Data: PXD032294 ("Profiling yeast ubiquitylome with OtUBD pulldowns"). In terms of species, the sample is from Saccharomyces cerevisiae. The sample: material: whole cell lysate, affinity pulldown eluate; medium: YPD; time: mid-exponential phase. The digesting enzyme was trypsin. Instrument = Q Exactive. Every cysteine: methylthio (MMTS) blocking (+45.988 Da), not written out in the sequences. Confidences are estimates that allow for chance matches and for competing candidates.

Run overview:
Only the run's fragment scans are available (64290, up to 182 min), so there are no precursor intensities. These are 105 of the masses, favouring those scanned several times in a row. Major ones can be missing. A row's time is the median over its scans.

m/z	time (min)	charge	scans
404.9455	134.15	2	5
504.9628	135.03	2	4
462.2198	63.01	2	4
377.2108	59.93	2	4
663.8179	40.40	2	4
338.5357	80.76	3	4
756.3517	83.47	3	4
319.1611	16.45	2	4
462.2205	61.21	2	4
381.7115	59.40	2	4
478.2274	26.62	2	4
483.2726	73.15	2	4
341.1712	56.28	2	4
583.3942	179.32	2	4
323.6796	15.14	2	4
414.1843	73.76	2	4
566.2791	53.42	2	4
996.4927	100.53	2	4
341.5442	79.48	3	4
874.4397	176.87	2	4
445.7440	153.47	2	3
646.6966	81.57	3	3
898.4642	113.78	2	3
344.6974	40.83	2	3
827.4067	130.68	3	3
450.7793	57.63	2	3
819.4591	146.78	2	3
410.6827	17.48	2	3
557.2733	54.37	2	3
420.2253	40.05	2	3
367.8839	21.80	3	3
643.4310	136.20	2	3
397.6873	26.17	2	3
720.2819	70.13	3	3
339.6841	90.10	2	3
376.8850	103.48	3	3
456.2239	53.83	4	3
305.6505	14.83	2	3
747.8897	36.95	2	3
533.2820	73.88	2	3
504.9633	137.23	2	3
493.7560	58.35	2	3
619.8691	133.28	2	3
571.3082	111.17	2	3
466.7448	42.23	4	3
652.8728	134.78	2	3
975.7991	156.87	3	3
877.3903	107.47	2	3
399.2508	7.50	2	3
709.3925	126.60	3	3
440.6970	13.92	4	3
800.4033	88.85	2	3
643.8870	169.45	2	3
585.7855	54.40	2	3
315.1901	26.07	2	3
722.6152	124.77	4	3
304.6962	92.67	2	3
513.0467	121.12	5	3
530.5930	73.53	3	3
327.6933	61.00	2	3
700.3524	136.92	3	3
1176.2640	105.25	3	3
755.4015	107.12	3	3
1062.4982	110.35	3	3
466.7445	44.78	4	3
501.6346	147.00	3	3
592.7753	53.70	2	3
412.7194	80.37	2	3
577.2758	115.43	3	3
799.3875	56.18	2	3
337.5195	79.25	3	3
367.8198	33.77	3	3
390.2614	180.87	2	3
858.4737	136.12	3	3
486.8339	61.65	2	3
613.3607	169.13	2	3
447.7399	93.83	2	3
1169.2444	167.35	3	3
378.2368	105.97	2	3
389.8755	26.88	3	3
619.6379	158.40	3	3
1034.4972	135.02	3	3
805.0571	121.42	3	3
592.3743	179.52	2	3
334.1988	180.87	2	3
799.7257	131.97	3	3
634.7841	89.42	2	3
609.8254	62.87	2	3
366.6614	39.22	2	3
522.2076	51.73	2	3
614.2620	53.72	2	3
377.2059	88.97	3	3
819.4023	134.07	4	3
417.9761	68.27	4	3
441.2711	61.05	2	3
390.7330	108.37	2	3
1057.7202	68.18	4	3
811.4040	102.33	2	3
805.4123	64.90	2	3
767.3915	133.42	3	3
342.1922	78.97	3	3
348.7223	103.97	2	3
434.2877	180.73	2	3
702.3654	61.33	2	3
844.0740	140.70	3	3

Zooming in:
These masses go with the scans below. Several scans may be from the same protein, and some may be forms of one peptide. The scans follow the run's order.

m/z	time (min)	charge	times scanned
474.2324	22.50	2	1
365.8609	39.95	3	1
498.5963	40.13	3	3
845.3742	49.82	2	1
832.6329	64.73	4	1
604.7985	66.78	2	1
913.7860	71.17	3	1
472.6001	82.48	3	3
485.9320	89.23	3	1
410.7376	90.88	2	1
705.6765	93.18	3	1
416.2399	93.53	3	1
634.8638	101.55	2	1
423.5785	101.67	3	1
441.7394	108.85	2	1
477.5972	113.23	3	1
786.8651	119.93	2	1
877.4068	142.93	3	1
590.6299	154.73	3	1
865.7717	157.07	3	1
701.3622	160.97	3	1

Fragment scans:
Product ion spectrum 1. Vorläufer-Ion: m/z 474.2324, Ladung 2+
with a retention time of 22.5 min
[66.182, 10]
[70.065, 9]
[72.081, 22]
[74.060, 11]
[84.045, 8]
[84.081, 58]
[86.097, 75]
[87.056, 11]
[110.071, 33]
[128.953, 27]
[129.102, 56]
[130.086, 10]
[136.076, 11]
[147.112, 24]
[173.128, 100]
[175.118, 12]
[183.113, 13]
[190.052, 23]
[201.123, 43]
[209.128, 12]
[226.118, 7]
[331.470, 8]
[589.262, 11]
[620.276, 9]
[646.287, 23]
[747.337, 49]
Fragment matches: 175.12 = y1; 589.26 = y5; 646.29 = y6; 747.34 = y7; 201.12 = b2; 183.11 = b2-H2O; 173.13 = a2; 74.06 = Imm-T; 84.05 = Imm-Q-NH3; 86.10 = Imm-L/I; 87.06 = Imm-N
Candidates, best first:
* SLTGNGQDR | highly likely
From: GPI transamidase component GPI16 (GPI16, P38875)

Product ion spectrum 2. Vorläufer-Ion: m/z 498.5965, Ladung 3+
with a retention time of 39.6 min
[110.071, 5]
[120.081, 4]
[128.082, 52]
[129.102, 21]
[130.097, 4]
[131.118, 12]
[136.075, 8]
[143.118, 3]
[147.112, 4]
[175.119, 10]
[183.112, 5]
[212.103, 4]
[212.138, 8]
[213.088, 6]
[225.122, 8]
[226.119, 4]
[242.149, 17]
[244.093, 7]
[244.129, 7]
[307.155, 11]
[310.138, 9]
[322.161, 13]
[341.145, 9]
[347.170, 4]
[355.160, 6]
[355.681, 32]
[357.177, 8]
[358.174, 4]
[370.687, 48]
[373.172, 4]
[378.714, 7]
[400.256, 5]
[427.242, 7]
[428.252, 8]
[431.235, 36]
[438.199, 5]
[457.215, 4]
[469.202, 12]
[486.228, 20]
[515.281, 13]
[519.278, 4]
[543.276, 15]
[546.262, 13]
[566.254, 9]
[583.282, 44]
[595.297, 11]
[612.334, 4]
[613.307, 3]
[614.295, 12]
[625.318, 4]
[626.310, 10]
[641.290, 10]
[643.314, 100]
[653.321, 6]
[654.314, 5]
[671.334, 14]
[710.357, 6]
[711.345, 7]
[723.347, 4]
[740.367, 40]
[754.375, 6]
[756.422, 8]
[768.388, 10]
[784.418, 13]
Fragment matches: nothing assigned
Candidates, best first: unknown

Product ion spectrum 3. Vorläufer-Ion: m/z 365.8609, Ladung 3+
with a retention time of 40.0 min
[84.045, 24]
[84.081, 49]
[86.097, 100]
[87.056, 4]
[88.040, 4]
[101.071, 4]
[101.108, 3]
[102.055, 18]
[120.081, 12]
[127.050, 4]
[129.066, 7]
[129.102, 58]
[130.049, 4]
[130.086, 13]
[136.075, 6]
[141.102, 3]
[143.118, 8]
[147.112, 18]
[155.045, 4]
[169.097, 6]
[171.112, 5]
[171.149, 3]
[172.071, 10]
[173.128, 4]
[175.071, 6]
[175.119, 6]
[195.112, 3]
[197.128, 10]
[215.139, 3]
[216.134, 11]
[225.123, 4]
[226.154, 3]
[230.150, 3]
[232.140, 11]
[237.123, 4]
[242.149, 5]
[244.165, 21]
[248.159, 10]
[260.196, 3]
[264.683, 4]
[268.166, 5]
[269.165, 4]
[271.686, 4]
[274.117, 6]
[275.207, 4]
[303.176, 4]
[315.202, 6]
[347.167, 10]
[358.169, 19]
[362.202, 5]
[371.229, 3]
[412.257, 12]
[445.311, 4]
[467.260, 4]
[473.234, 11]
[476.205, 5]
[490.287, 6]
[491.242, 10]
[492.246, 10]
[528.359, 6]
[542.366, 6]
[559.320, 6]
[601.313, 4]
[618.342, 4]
Fragment matches: 147.11 = y1; 248.16 = y2; 362.20 = y3; 491.24 = y4; 492.25 = b4; 129.10 = y1-H2O; 130.09 = y1-NH3; 230.15 = y2-H2O; 473.23 = y4-H2O; 237.12 = y4-H2O++; 101.11 = a1; 84.05 = Imm-E-H2O; 84.08 = Imm-K-NH3; 86.10 = Imm-L/I; 87.06 = Imm-N; 102.06 = Imm-E; 120.08 = Imm-F
Candidates, best first:
* KFESLENTK | almost certain
From: NET1-associated nuclear protein 1 (NAN1, Q02931)

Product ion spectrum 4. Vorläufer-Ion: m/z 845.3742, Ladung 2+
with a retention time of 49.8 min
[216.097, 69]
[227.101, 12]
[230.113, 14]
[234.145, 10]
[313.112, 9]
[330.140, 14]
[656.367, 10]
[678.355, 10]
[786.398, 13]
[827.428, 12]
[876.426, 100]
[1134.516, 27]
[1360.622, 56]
Fragment matches: 234.15 = y2; 876.43 = y8; 1134.52 = y10; 1360.62 = y12; 216.10 = b2; 330.14 = b3; 313.11 = b3-NH3; 227.10 = internal PE
Candidates, best first:
* TNNPEEEPETLDSSK | highly likely
From: DNA polymerase alpha-binding protein (CTF4, Q01454)

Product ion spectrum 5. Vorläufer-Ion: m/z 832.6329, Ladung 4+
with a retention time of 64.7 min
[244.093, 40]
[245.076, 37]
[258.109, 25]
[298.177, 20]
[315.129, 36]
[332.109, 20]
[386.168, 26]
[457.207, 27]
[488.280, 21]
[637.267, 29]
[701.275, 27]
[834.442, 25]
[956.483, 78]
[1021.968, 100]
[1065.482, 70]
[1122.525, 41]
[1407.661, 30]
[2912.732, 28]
Fragment matches: 488.28 = y4; 956.48 = y8; 1021.97 = y18++; 1065.48 = y19++; 258.11 = b3; 386.17 = b4; 457.21 = b5; 701.28 = b7; 244.09 = internal DQ; 245.08 = internal DE; 298.18 = internal SPL; 315.13 = internal ADQ; 332.11 = internal DES; 637.27 = internal PSNSNH
Candidates, best first:
* AADQADESSPLLSPSNSNHPSEHPQQDLNNK | highly likely
From: Protein MAM3 (MAM3, Q12296)

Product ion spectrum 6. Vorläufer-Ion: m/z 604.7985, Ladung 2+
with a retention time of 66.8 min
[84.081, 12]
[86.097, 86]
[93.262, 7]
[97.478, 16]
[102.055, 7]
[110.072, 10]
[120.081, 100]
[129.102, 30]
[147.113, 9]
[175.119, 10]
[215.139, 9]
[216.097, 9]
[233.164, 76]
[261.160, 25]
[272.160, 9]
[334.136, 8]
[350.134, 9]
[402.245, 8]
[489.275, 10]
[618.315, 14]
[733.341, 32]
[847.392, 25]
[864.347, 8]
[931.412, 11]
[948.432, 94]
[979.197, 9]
Fragment matches: 175.12 = y1; 402.25 = y4; 489.28 = y5; 618.32 = y6; 733.34 = y7; 847.39 = y8; 948.43 = y9; 261.16 = b2; 931.41 = y9-NH3; 233.16 = a2; 215.14 = internal LT; 216.10 = internal TN; 86.10 = Imm-L/I; 102.06 = Imm-E; 120.08 = Imm-F
Candidates, best first:
* FLTNDESGGLR | almost certain
From: Putative oligopeptide transporter YGL114W (YGL114W, P53134)

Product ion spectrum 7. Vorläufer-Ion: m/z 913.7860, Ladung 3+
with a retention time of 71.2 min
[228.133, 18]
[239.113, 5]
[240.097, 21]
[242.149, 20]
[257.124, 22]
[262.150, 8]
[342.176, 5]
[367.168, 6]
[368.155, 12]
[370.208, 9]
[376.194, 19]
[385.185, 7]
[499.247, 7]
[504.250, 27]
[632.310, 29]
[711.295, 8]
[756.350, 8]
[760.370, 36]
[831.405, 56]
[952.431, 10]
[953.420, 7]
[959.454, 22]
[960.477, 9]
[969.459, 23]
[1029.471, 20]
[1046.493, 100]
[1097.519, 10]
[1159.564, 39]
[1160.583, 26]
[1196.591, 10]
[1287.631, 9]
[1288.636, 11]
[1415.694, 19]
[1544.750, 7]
Fragment matches: 262.15 = y2; 376.19 = y3; 504.25 = y4; 632.31 = y5; 760.37 = y6; 831.41 = y7; 959.45 = y8; 1046.49 = y9; 1287.63 = y11; 1415.69 = y12; 242.15 = b2; 370.21 = b3; 499.25 = b4; 756.35 = b6; 969.46 = b8; 1097.52 = b9; 1196.59 = b10; 1029.47 = y9-NH3; 952.43 = b8-NH3; 228.13 = internal VQ; 257.12 = internal QQ; 342.18 = internal NVQ; 385.19 = internal QQQ; 1288.64 = y11 13C
Candidates, best first:
* LQQEQENVQVQQQLSQAQQQNSR | almost certain
From: Serine/threonine-protein kinase CBK1 (CBK1, P53894)

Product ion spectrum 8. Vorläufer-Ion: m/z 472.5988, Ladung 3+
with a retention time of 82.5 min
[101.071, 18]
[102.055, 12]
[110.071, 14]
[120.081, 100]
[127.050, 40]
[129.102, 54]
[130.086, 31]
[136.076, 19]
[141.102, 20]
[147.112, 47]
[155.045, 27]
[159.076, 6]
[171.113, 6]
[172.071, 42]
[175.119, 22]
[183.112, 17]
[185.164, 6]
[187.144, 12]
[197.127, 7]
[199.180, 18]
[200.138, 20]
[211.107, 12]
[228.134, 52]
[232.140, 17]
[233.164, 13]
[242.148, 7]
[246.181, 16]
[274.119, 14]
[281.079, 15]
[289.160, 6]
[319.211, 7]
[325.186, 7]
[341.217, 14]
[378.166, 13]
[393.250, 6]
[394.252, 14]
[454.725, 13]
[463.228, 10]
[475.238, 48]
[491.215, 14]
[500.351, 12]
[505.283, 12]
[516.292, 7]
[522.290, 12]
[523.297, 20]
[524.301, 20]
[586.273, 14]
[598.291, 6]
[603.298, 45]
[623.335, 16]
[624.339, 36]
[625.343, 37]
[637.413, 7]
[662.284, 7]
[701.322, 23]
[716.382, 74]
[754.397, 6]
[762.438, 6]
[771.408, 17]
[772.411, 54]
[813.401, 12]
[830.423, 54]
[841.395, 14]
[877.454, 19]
Fragment matches: nothing assigned
Candidates, best first: unknown

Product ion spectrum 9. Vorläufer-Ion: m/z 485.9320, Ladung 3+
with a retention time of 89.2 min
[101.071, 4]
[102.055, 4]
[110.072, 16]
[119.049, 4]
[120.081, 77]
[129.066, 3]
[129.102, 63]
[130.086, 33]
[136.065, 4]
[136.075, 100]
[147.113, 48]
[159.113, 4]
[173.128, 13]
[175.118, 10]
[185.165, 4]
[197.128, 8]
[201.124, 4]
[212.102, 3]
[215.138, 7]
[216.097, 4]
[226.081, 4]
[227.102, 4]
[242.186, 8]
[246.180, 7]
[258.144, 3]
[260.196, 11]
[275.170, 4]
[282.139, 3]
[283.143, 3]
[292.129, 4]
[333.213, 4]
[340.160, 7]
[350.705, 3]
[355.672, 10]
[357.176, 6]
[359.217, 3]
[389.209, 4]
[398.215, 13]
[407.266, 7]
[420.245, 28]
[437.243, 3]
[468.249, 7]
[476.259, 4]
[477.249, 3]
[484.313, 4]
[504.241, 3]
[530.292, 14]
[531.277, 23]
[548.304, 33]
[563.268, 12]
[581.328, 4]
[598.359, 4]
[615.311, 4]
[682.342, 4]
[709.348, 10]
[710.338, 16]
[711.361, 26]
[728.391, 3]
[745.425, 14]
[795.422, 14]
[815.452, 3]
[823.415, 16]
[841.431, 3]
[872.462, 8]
Fragment matches: 147.11 = y1; 246.18 = y2; 333.21 = y3; 420.25 = y4; 548.30 = y5; 711.36 = y6; 242.19 = b2; 484.31 = b4; 598.36 = b5; 745.43 = b6; 129.10 = y1-H2O; 130.09 = y1-NH3; 530.29 = y5-H2O; 531.28 = y5-NH3; 581.33 = b5-NH3; 728.39 = b6-NH3; 216.10 = internal QS; 292.13 = internal YQ; 357.18 = internal IEN; 504.24 = internal IENF; 101.07 = Imm-Q; 102.06 = Imm-E; 120.08 = Imm-F; 136.08 = Imm-Y
Candidates, best first:
* LKIENFYQSSVK | almost certain
From: Serine/threonine-protein kinase CBK1 (CBK1, P53894)

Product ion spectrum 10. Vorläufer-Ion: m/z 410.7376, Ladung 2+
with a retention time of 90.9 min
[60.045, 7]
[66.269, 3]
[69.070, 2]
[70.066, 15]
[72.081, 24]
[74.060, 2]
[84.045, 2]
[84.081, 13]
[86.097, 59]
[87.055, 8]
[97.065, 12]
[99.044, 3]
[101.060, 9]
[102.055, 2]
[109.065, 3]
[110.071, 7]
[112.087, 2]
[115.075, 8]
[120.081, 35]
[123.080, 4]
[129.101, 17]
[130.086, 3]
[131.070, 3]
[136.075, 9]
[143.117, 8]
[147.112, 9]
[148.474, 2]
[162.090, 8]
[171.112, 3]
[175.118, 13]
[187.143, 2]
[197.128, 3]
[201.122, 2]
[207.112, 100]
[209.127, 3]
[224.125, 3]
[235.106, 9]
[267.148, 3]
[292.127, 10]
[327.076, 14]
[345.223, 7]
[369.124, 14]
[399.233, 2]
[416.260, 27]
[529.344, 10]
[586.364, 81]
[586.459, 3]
Fragment matches: 175.12 = y1; 345.22 = y3; 416.26 = y4; 529.34 = y5; 586.36 = y6; 235.11 = b2; 292.13 = b3; 399.23 = y4-NH3; 60.05 = a1; 207.11 = a2; 143.12 = internal GL-CO; 171.11 = internal GL; 86.10 = Imm-L/I; 112.09 = Imm-R-NH3; 120.08 = Imm-F
Candidates, best first:
* SFGLAGIR | almost certain
From: Histidinol-phosphate aminotransferase (HIS5, P07172)

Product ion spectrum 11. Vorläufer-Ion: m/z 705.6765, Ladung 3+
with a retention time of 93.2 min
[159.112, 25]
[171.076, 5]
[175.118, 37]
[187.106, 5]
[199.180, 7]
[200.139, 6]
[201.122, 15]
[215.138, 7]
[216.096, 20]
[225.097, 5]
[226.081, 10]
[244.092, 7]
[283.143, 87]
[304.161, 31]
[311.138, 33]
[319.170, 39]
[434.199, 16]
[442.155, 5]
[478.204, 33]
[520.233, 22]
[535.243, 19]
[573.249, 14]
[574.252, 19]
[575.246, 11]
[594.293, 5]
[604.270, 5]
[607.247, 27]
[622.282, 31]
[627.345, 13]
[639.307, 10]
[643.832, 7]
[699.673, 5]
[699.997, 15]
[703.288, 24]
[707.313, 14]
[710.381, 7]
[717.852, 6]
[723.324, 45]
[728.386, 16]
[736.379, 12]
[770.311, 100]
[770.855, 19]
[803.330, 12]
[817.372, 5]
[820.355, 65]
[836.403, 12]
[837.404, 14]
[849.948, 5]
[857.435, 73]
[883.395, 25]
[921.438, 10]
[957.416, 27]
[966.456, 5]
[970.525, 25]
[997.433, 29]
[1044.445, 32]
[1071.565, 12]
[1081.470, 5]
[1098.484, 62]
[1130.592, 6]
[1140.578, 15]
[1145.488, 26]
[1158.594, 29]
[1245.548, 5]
Fragment matches: 175.12 = y1; 304.16 = y2; 520.23 = y4; 820.36 = y6; 957.42 = y7; 1044.45 = y8; 1145.49 = y9; 573.25 = y9++; 627.35 = b5; 728.39 = b6; 857.44 = b7; 970.53 = b8; 1071.57 = b9; 1158.59 = b10; 803.33 = y6-NH3; 710.38 = b6-H2O; 1140.58 = b10-H2O; 699.67 = parent-H2O+++; 700.00 = parent-NH3+++
Candidates, best first:
* RVELETELTSHNWSEER | almost certain
From: Serine/threonine-protein kinase CBK1 (CBK1, P53894)

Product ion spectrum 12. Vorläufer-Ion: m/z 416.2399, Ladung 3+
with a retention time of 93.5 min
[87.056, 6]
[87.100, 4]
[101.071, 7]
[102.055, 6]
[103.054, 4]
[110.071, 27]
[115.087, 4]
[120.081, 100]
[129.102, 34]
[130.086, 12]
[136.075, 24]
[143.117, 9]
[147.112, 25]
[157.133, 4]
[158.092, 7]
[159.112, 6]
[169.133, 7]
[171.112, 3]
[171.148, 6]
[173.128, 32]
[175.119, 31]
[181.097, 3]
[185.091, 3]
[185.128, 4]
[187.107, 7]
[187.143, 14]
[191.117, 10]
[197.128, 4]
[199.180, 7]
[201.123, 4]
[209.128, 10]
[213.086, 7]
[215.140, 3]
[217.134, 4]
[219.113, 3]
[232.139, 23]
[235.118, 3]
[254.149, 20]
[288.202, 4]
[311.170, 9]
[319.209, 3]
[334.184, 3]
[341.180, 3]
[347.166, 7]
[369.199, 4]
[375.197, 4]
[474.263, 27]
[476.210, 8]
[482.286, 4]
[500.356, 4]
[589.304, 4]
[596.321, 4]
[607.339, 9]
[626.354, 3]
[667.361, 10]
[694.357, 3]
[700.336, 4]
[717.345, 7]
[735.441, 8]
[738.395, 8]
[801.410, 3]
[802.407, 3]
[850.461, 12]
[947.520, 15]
Fragment matches: 147.11 = y1; 607.34 = y5; 735.44 = y6; 850.46 = y7; 947.52 = y8; 474.26 = y8++; 187.11 = b2; 129.10 = y1-H2O; 130.09 = y1-NH3; 159.11 = a2; 341.18 = internal PDK; 102.06 = Imm-E; 120.08 = Imm-F
Candidates, best first:
* VSIPDKAELFK | almost certain
From: Iron transporter SMF3 (SMF3, Q12078)

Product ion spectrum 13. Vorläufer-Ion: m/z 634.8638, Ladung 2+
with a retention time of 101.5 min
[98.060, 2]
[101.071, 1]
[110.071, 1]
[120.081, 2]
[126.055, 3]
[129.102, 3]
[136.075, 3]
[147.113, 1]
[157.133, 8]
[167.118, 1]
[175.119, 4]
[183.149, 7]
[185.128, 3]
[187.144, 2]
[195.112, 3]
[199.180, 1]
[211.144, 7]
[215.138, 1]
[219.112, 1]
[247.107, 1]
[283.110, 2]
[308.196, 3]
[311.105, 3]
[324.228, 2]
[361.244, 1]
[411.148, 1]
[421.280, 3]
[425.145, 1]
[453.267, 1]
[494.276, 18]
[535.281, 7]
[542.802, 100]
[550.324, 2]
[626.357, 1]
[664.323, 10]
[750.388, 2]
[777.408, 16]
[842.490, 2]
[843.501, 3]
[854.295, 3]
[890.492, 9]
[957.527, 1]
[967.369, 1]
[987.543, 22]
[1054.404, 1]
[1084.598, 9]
Fragment matches: 175.12 = y1; 535.28 = y5; 664.32 = y6; 777.41 = y7; 890.49 = y8; 987.54 = y9; 494.28 = y9++; 1084.60 = y10; 542.80 = y10++; 185.13 = b2; 167.12 = b2-H2O; 157.13 = a2; 183.15 = internal IP-CO; 195.11 = internal PP; 211.14 = internal IP; 308.20 = internal IPP; 324.23 = internal PLL; 421.28 = internal IPPL; 453.27 = internal PLLE; 550.32 = internal PPLLE
Candidates, best first:
* AIPPLLESTATR | almost certain
From: GPI transamidase component GPI16 (GPI16, P38875)

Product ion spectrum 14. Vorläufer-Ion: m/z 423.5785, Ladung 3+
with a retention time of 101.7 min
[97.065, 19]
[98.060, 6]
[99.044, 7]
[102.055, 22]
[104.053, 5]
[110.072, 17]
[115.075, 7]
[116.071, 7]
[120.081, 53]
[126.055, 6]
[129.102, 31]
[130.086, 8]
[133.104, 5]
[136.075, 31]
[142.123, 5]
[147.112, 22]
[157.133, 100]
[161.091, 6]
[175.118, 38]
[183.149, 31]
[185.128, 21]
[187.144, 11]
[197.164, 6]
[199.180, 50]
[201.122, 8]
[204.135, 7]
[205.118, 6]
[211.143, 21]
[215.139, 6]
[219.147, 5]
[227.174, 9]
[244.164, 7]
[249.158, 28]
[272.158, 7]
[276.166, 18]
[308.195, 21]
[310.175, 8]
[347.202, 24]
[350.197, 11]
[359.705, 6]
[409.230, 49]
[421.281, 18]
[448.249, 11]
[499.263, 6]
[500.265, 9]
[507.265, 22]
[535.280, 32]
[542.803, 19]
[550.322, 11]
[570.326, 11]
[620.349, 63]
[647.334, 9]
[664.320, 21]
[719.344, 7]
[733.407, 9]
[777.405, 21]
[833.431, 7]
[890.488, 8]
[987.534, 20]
Same neutral mass as scan 13, in a different charge state and at about the same time. Shared peaks include scan 13's b2, y1, y5, y6, y7, y8, y9 and y10++.
Fragment matches: 175.12 = y1; 276.17 = y2; 347.20 = y3; 448.25 = y4; 535.28 = y5; 664.32 = y6; 777.41 = y7; 890.49 = y8; 987.53 = y9; 542.80 = y10++; 185.13 = b2; 157.13 = a2; 308.20 = internal IPP; 421.28 = internal IPPL; 550.32 = internal PPLLE; 102.06 = Imm-E
Candidates, best first:
* AIPPLLESTATR | almost certain
From: GPI transamidase component GPI16 (GPI16, P38875)

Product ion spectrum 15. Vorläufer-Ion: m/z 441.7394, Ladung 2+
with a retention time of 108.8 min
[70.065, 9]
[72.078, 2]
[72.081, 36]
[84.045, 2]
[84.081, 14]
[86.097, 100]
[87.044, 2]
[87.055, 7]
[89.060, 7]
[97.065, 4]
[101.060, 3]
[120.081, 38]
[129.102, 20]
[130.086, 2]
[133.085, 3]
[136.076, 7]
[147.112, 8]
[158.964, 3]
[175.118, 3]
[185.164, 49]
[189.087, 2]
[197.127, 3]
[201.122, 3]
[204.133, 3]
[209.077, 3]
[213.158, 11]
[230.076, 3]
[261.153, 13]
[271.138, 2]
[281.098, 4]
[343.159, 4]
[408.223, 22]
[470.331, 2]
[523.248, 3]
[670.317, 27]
Fragment matches: 147.11 = y1; 204.13 = y2; 261.15 = y3; 408.22 = y4; 523.25 = y5; 670.32 = y6; 213.16 = b2; 129.10 = y1-H2O; 130.09 = y1-NH3; 185.16 = a2; 72.08 = Imm-V; 84.08 = Imm-K-NH3; 86.10 = Imm-L/I; 120.08 = Imm-F
Candidates, best first:
* LVFDFGGK | almost certain
From: DNA polymerase alpha-binding protein (CTF4, Q01454)

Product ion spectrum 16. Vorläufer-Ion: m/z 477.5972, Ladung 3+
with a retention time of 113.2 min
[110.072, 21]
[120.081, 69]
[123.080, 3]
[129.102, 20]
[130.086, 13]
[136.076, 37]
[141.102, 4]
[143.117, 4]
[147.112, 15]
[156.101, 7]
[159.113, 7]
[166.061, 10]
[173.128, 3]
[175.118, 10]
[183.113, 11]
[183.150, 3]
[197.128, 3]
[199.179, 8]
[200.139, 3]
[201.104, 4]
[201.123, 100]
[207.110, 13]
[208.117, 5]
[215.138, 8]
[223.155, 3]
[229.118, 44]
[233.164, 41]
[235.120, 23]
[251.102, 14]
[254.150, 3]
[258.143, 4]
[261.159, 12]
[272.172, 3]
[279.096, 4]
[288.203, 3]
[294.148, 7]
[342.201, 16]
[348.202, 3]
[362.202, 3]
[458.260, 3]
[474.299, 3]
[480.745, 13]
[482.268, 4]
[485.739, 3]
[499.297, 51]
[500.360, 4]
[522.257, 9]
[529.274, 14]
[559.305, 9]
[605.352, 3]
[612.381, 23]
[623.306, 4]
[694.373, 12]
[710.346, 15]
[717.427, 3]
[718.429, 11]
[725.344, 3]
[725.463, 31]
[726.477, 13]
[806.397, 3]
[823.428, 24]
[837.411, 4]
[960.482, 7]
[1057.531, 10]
Fragment matches: 147.11 = y1; 362.20 = y3; 623.31 = y5; 710.35 = y6; 823.43 = y7; 960.48 = y8; 480.75 = y8++; 1057.53 = y9; 529.27 = y9++; 261.16 = b2; 129.10 = y1-H2O; 130.09 = y1-NH3; 258.14 = y2-NH3; 806.40 = y7-NH3; 233.16 = a2; 348.20 = internal IPH; 110.07 = Imm-H; 120.08 = Imm-F
Candidates, best first:
* IFIPHLSNFSQK | almost certain
From: Protein ECM27 (ECM27, P47144)
Probably mixed in: DILLPNIR [z=2] - 175.12 = y1; 229.12 = b2; 288.20 = y2; 342.20 = b3; 499.30 = y4; 612.38 = y5; 725.46 = y6

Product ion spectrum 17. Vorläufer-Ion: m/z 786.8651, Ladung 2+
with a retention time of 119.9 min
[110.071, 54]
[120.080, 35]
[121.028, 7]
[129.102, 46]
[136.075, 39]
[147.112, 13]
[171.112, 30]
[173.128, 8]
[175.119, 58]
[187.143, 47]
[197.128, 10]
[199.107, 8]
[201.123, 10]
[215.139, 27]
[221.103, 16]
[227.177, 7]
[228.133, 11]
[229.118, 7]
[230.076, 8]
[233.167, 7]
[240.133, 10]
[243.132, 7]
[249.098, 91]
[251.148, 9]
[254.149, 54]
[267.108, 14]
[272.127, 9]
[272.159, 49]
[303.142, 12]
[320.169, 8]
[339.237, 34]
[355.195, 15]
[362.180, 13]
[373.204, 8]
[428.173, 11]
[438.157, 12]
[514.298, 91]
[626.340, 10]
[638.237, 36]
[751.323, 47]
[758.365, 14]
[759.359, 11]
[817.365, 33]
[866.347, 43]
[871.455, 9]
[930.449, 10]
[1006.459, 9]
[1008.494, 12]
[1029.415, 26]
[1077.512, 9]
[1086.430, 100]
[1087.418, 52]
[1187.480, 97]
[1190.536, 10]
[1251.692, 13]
Fragment matches: 175.12 = y1; 438.16 = y3; 638.24 = y5; 751.32 = y6; 866.35 = y7; 1029.42 = y8; 1086.43 = y9; 1187.48 = y10; 171.11 = b2; 272.16 = b3; 254.15 = b3-H2O; 187.14 = internal TI-CO; 197.13 = internal TI-H2O; 201.12 = internal DL-CO; 215.14 = internal TI; 229.12 = internal DL; 136.08 = Imm-Y
Candidates, best first:
* LGTITGYDLAENCR with an M+1 precursor | almost certain
From: Iron transporter SMF3 (SMF3, Q12078)

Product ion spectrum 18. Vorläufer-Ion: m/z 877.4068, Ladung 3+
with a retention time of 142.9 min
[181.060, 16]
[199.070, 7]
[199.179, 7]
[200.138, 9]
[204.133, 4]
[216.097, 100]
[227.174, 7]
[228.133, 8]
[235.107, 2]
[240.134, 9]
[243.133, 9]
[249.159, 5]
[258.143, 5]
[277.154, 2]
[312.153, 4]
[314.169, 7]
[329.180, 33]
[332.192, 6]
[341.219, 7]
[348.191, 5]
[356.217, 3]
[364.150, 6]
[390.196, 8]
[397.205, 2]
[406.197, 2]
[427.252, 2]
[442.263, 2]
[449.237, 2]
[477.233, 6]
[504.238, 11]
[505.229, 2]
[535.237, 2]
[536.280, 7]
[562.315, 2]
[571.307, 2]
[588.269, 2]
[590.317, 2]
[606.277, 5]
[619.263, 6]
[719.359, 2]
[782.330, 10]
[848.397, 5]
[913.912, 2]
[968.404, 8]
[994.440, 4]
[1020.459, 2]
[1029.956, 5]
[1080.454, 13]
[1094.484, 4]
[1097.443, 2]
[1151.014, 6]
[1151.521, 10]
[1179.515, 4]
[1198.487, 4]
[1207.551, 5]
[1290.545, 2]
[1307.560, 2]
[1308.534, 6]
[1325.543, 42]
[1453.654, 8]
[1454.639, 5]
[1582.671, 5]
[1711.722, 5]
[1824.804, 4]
Fragment matches: nothing assigned
Candidates, best first: unidentified

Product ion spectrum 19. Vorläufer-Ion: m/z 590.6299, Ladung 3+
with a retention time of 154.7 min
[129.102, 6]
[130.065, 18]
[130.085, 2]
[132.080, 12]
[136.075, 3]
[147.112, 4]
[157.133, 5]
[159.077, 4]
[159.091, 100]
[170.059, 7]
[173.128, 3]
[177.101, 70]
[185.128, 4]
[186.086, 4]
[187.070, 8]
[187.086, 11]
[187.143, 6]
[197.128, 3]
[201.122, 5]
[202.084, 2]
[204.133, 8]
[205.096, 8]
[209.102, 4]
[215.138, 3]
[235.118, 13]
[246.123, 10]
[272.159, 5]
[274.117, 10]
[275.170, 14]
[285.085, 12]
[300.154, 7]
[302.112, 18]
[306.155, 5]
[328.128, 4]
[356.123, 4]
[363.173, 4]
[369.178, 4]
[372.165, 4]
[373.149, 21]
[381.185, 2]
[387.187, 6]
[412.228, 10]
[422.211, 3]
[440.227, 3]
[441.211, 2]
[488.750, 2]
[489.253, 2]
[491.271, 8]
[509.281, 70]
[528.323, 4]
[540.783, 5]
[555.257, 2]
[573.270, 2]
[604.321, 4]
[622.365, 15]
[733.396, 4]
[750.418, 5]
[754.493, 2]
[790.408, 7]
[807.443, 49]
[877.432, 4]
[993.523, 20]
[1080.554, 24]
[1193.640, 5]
Fragment matches: 147.11 = y1; 204.13 = y2; 275.17 = y3; 412.23 = y4; 509.28 = y5; 622.37 = y6; 750.42 = y7; 807.44 = y8; 993.52 = y9; 1080.55 = y10; 540.78 = y10++; 1193.64 = y11; 205.10 = b2; 129.10 = y1-H2O; 130.09 = y1-NH3; 733.40 = y7-NH3; 488.75 = y9-NH3++; 187.09 = b2-H2O; 177.10 = a2; 157.13 = internal AL-CO; 159.08 = internal DA-CO; 173.13 = internal LS-CO; 185.13 = internal AL; 186.09 = internal GQ; 187.07 = internal DA; 201.12 = internal LS; 209.10 = internal HA; 235.12 = internal PH; 246.12 = internal SW-CO; 272.16 = internal ALS; 274.12 = internal SW; 300.15 = internal DAL; 302.11 = internal WD; 306.16 = internal PHA; 363.17 = internal PHAG; 372.17 = internal WGQ; 373.15 = internal WDA; 387.19 = internal DALS; 159.09 = Imm-W; 489.25 = y9-NH3++ 13C
Candidates, best first:
* GFWDALSWGQLPHAGK | almost certain
From: GPI transamidase component GPI16 (GPI16, P38875)

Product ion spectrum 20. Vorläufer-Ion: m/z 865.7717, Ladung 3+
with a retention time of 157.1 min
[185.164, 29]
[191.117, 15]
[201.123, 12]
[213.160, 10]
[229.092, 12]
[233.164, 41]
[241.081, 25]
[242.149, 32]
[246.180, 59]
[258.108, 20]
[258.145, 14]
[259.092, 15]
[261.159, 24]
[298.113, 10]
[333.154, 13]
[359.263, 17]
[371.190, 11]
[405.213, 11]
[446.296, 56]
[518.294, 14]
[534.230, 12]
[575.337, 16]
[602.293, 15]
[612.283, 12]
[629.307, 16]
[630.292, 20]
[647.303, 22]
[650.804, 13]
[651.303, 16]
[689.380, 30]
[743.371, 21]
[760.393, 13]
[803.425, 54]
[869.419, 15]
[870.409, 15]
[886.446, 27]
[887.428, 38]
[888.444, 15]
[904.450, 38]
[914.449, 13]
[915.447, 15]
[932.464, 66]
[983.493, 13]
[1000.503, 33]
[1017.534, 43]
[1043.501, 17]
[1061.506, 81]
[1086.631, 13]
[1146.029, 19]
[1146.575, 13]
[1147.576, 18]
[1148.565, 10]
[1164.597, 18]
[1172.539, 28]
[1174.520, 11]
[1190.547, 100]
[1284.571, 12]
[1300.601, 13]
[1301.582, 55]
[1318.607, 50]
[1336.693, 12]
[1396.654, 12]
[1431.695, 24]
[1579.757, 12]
Fragment matches: 246.18 = y2; 359.26 = y3; 446.30 = y4; 575.34 = y5; 689.38 = y6; 803.43 = y7; 932.46 = y8; 1061.51 = y9; 1190.55 = y10; 1318.61 = y11; 1431.70 = y12; 333.15 = b3; 534.23 = b5; 760.39 = b7; 904.45 = b9; 1017.53 = b10; 1164.60 = b11; 914.45 = y8-H2O; 915.45 = y8-NH3; 1043.50 = y9-H2O; 1172.54 = y10-H2O; 1300.60 = y11-H2O; 1301.58 = y11-NH3; 650.80 = y11-H2O++; 629.31 = b6-H2O; 743.37 = b7-NH3; 886.45 = b9-H2O; 887.43 = b9-NH3; 1000.50 = b10-NH3; 1147.58 = b11-NH3; 191.12 = a2; 185.16 = internal IV-CO; 201.12 = internal SL; 213.16 = internal IV; 229.09 = internal NN; 233.16 = internal IF-CO; 241.08 = internal EE-H2O; 242.15 = internal LQ; 258.11 = internal QE; 258.15 = internal LSG; 259.09 = internal EE; 261.16 = internal IF; 371.19 = internal LQE; 405.21 = internal SGIF; 651.30 = y11-H2O++ 13C
Candidates, best first:
* FANNSLLSGIFLQEEENNESIVK | almost certain
From: NET1-associated nuclear protein 1 (NAN1, Q02931)

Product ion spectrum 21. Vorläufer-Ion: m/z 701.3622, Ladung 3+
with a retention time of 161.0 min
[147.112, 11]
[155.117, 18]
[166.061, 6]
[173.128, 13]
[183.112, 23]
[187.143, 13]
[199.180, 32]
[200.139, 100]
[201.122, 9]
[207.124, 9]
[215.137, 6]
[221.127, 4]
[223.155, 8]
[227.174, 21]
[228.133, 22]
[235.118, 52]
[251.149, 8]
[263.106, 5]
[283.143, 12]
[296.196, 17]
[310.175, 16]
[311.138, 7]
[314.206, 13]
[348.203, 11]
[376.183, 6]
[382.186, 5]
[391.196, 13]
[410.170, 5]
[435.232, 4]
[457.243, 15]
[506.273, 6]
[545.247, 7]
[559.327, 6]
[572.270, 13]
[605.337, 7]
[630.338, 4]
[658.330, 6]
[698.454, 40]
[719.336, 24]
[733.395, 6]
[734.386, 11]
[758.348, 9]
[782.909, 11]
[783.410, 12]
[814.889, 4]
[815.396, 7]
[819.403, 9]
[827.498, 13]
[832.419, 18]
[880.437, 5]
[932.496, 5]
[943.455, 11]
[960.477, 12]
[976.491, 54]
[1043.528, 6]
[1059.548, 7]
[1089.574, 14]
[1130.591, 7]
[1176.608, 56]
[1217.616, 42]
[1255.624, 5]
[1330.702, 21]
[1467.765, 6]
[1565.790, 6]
Fragment matches: 147.11 = y1; 310.18 = y2; 457.24 = y3; 572.27 = y4; 719.34 = y5; 832.42 = y6; 960.48 = y7; 1059.55 = y8; 1130.59 = y9; 1217.62 = y10; 1330.70 = y11; 1467.77 = y12; 734.39 = y12++; 782.91 = y13++; 228.13 = b2; 391.20 = b3; 1043.53 = b9; 815.40 = y6-NH3; 943.46 = y7-NH3; 200.14 = a2; 348.20 = internal PHI; 376.18 = internal IFD; 382.19 = internal FPH; 410.17 = internal FDF; 435.23 = internal PHIS; 506.27 = internal PHISA; 545.25 = internal YFPH; 605.34 = internal PHISAV; 783.41 = y13++ 13C
Candidates, best first:
* NLYFPHISAVQIFDFYK | almost certain
From: NET1-associated nuclear protein 1 (NAN1, Q02931)

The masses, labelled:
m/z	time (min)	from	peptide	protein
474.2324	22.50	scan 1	SLTGNGQDR	GPI16
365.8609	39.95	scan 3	KFESLENTK	NAN1
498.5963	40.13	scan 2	not assigned	-
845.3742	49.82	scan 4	TNNPEEEPETLDSSK	CTF4
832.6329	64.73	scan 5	AADQADESSPLLSPSNSNHPSEHPQQDLNNK	MAM3
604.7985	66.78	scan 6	FLTNDESGGLR	YGL114W
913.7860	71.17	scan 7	LQQEQENVQVQQQLSQAQQQNSR	CBK1
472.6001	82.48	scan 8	not assigned	-
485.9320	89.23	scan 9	LKIENFYQSSVK	CBK1
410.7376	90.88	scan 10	SFGLAGIR	HIS5
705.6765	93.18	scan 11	RVELETELTSHNWSEER	CBK1
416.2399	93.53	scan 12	VSIPDKAELFK	SMF3
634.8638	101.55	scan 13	AIPPLLESTATR	GPI16
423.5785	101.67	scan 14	AIPPLLESTATR	GPI16
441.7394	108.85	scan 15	LVFDFGGK	CTF4
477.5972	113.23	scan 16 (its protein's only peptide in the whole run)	IFIPHLSNFSQK	ECM27 (rests on one peptide)
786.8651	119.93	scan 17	LGTITGYDLAENCR with an M+1 precursor	SMF3
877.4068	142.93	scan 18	not assigned	-
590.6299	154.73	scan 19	GFWDALSWGQLPHAGK	GPI16
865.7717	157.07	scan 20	FANNSLLSGIFLQEEENNESIVK	NAN1
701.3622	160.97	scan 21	NLYFPHISAVQIFDFYK	NAN1

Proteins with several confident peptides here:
- Scans 1, 13, 14 and 19: 3 peptides of GPI transamidase component GPI16 (GPI16, P38875). These scans cover residues 84-95, 104-119 and 400-408 of its 610 residues.
- Scans 3, 20 and 21: 3 peptides of NET1-associated nuclear protein 1 (NAN1, Q02931). These scans cover residues 68-90, 448-464 and 640-648 of its 896 residues.
- Scans 4 and 15: 2 peptides of DNA polymerase alpha-binding protein (CTF4, Q01454). These scans cover residues 8-15 and 41-55 of its 927 residues.
- Scans 7, 9 and 11: 3 peptides of Serine/threonine-protein kinase CBK1 (CBK1, P53894). These scans cover residues 191-213, 288-299 and 308-324 of its 756 residues.
- Scans 12 and 17: 2 peptides of Iron transporter SMF3 (SMF3, Q12078). These scans cover residues 66-79 and 174-184 of its 473 residues.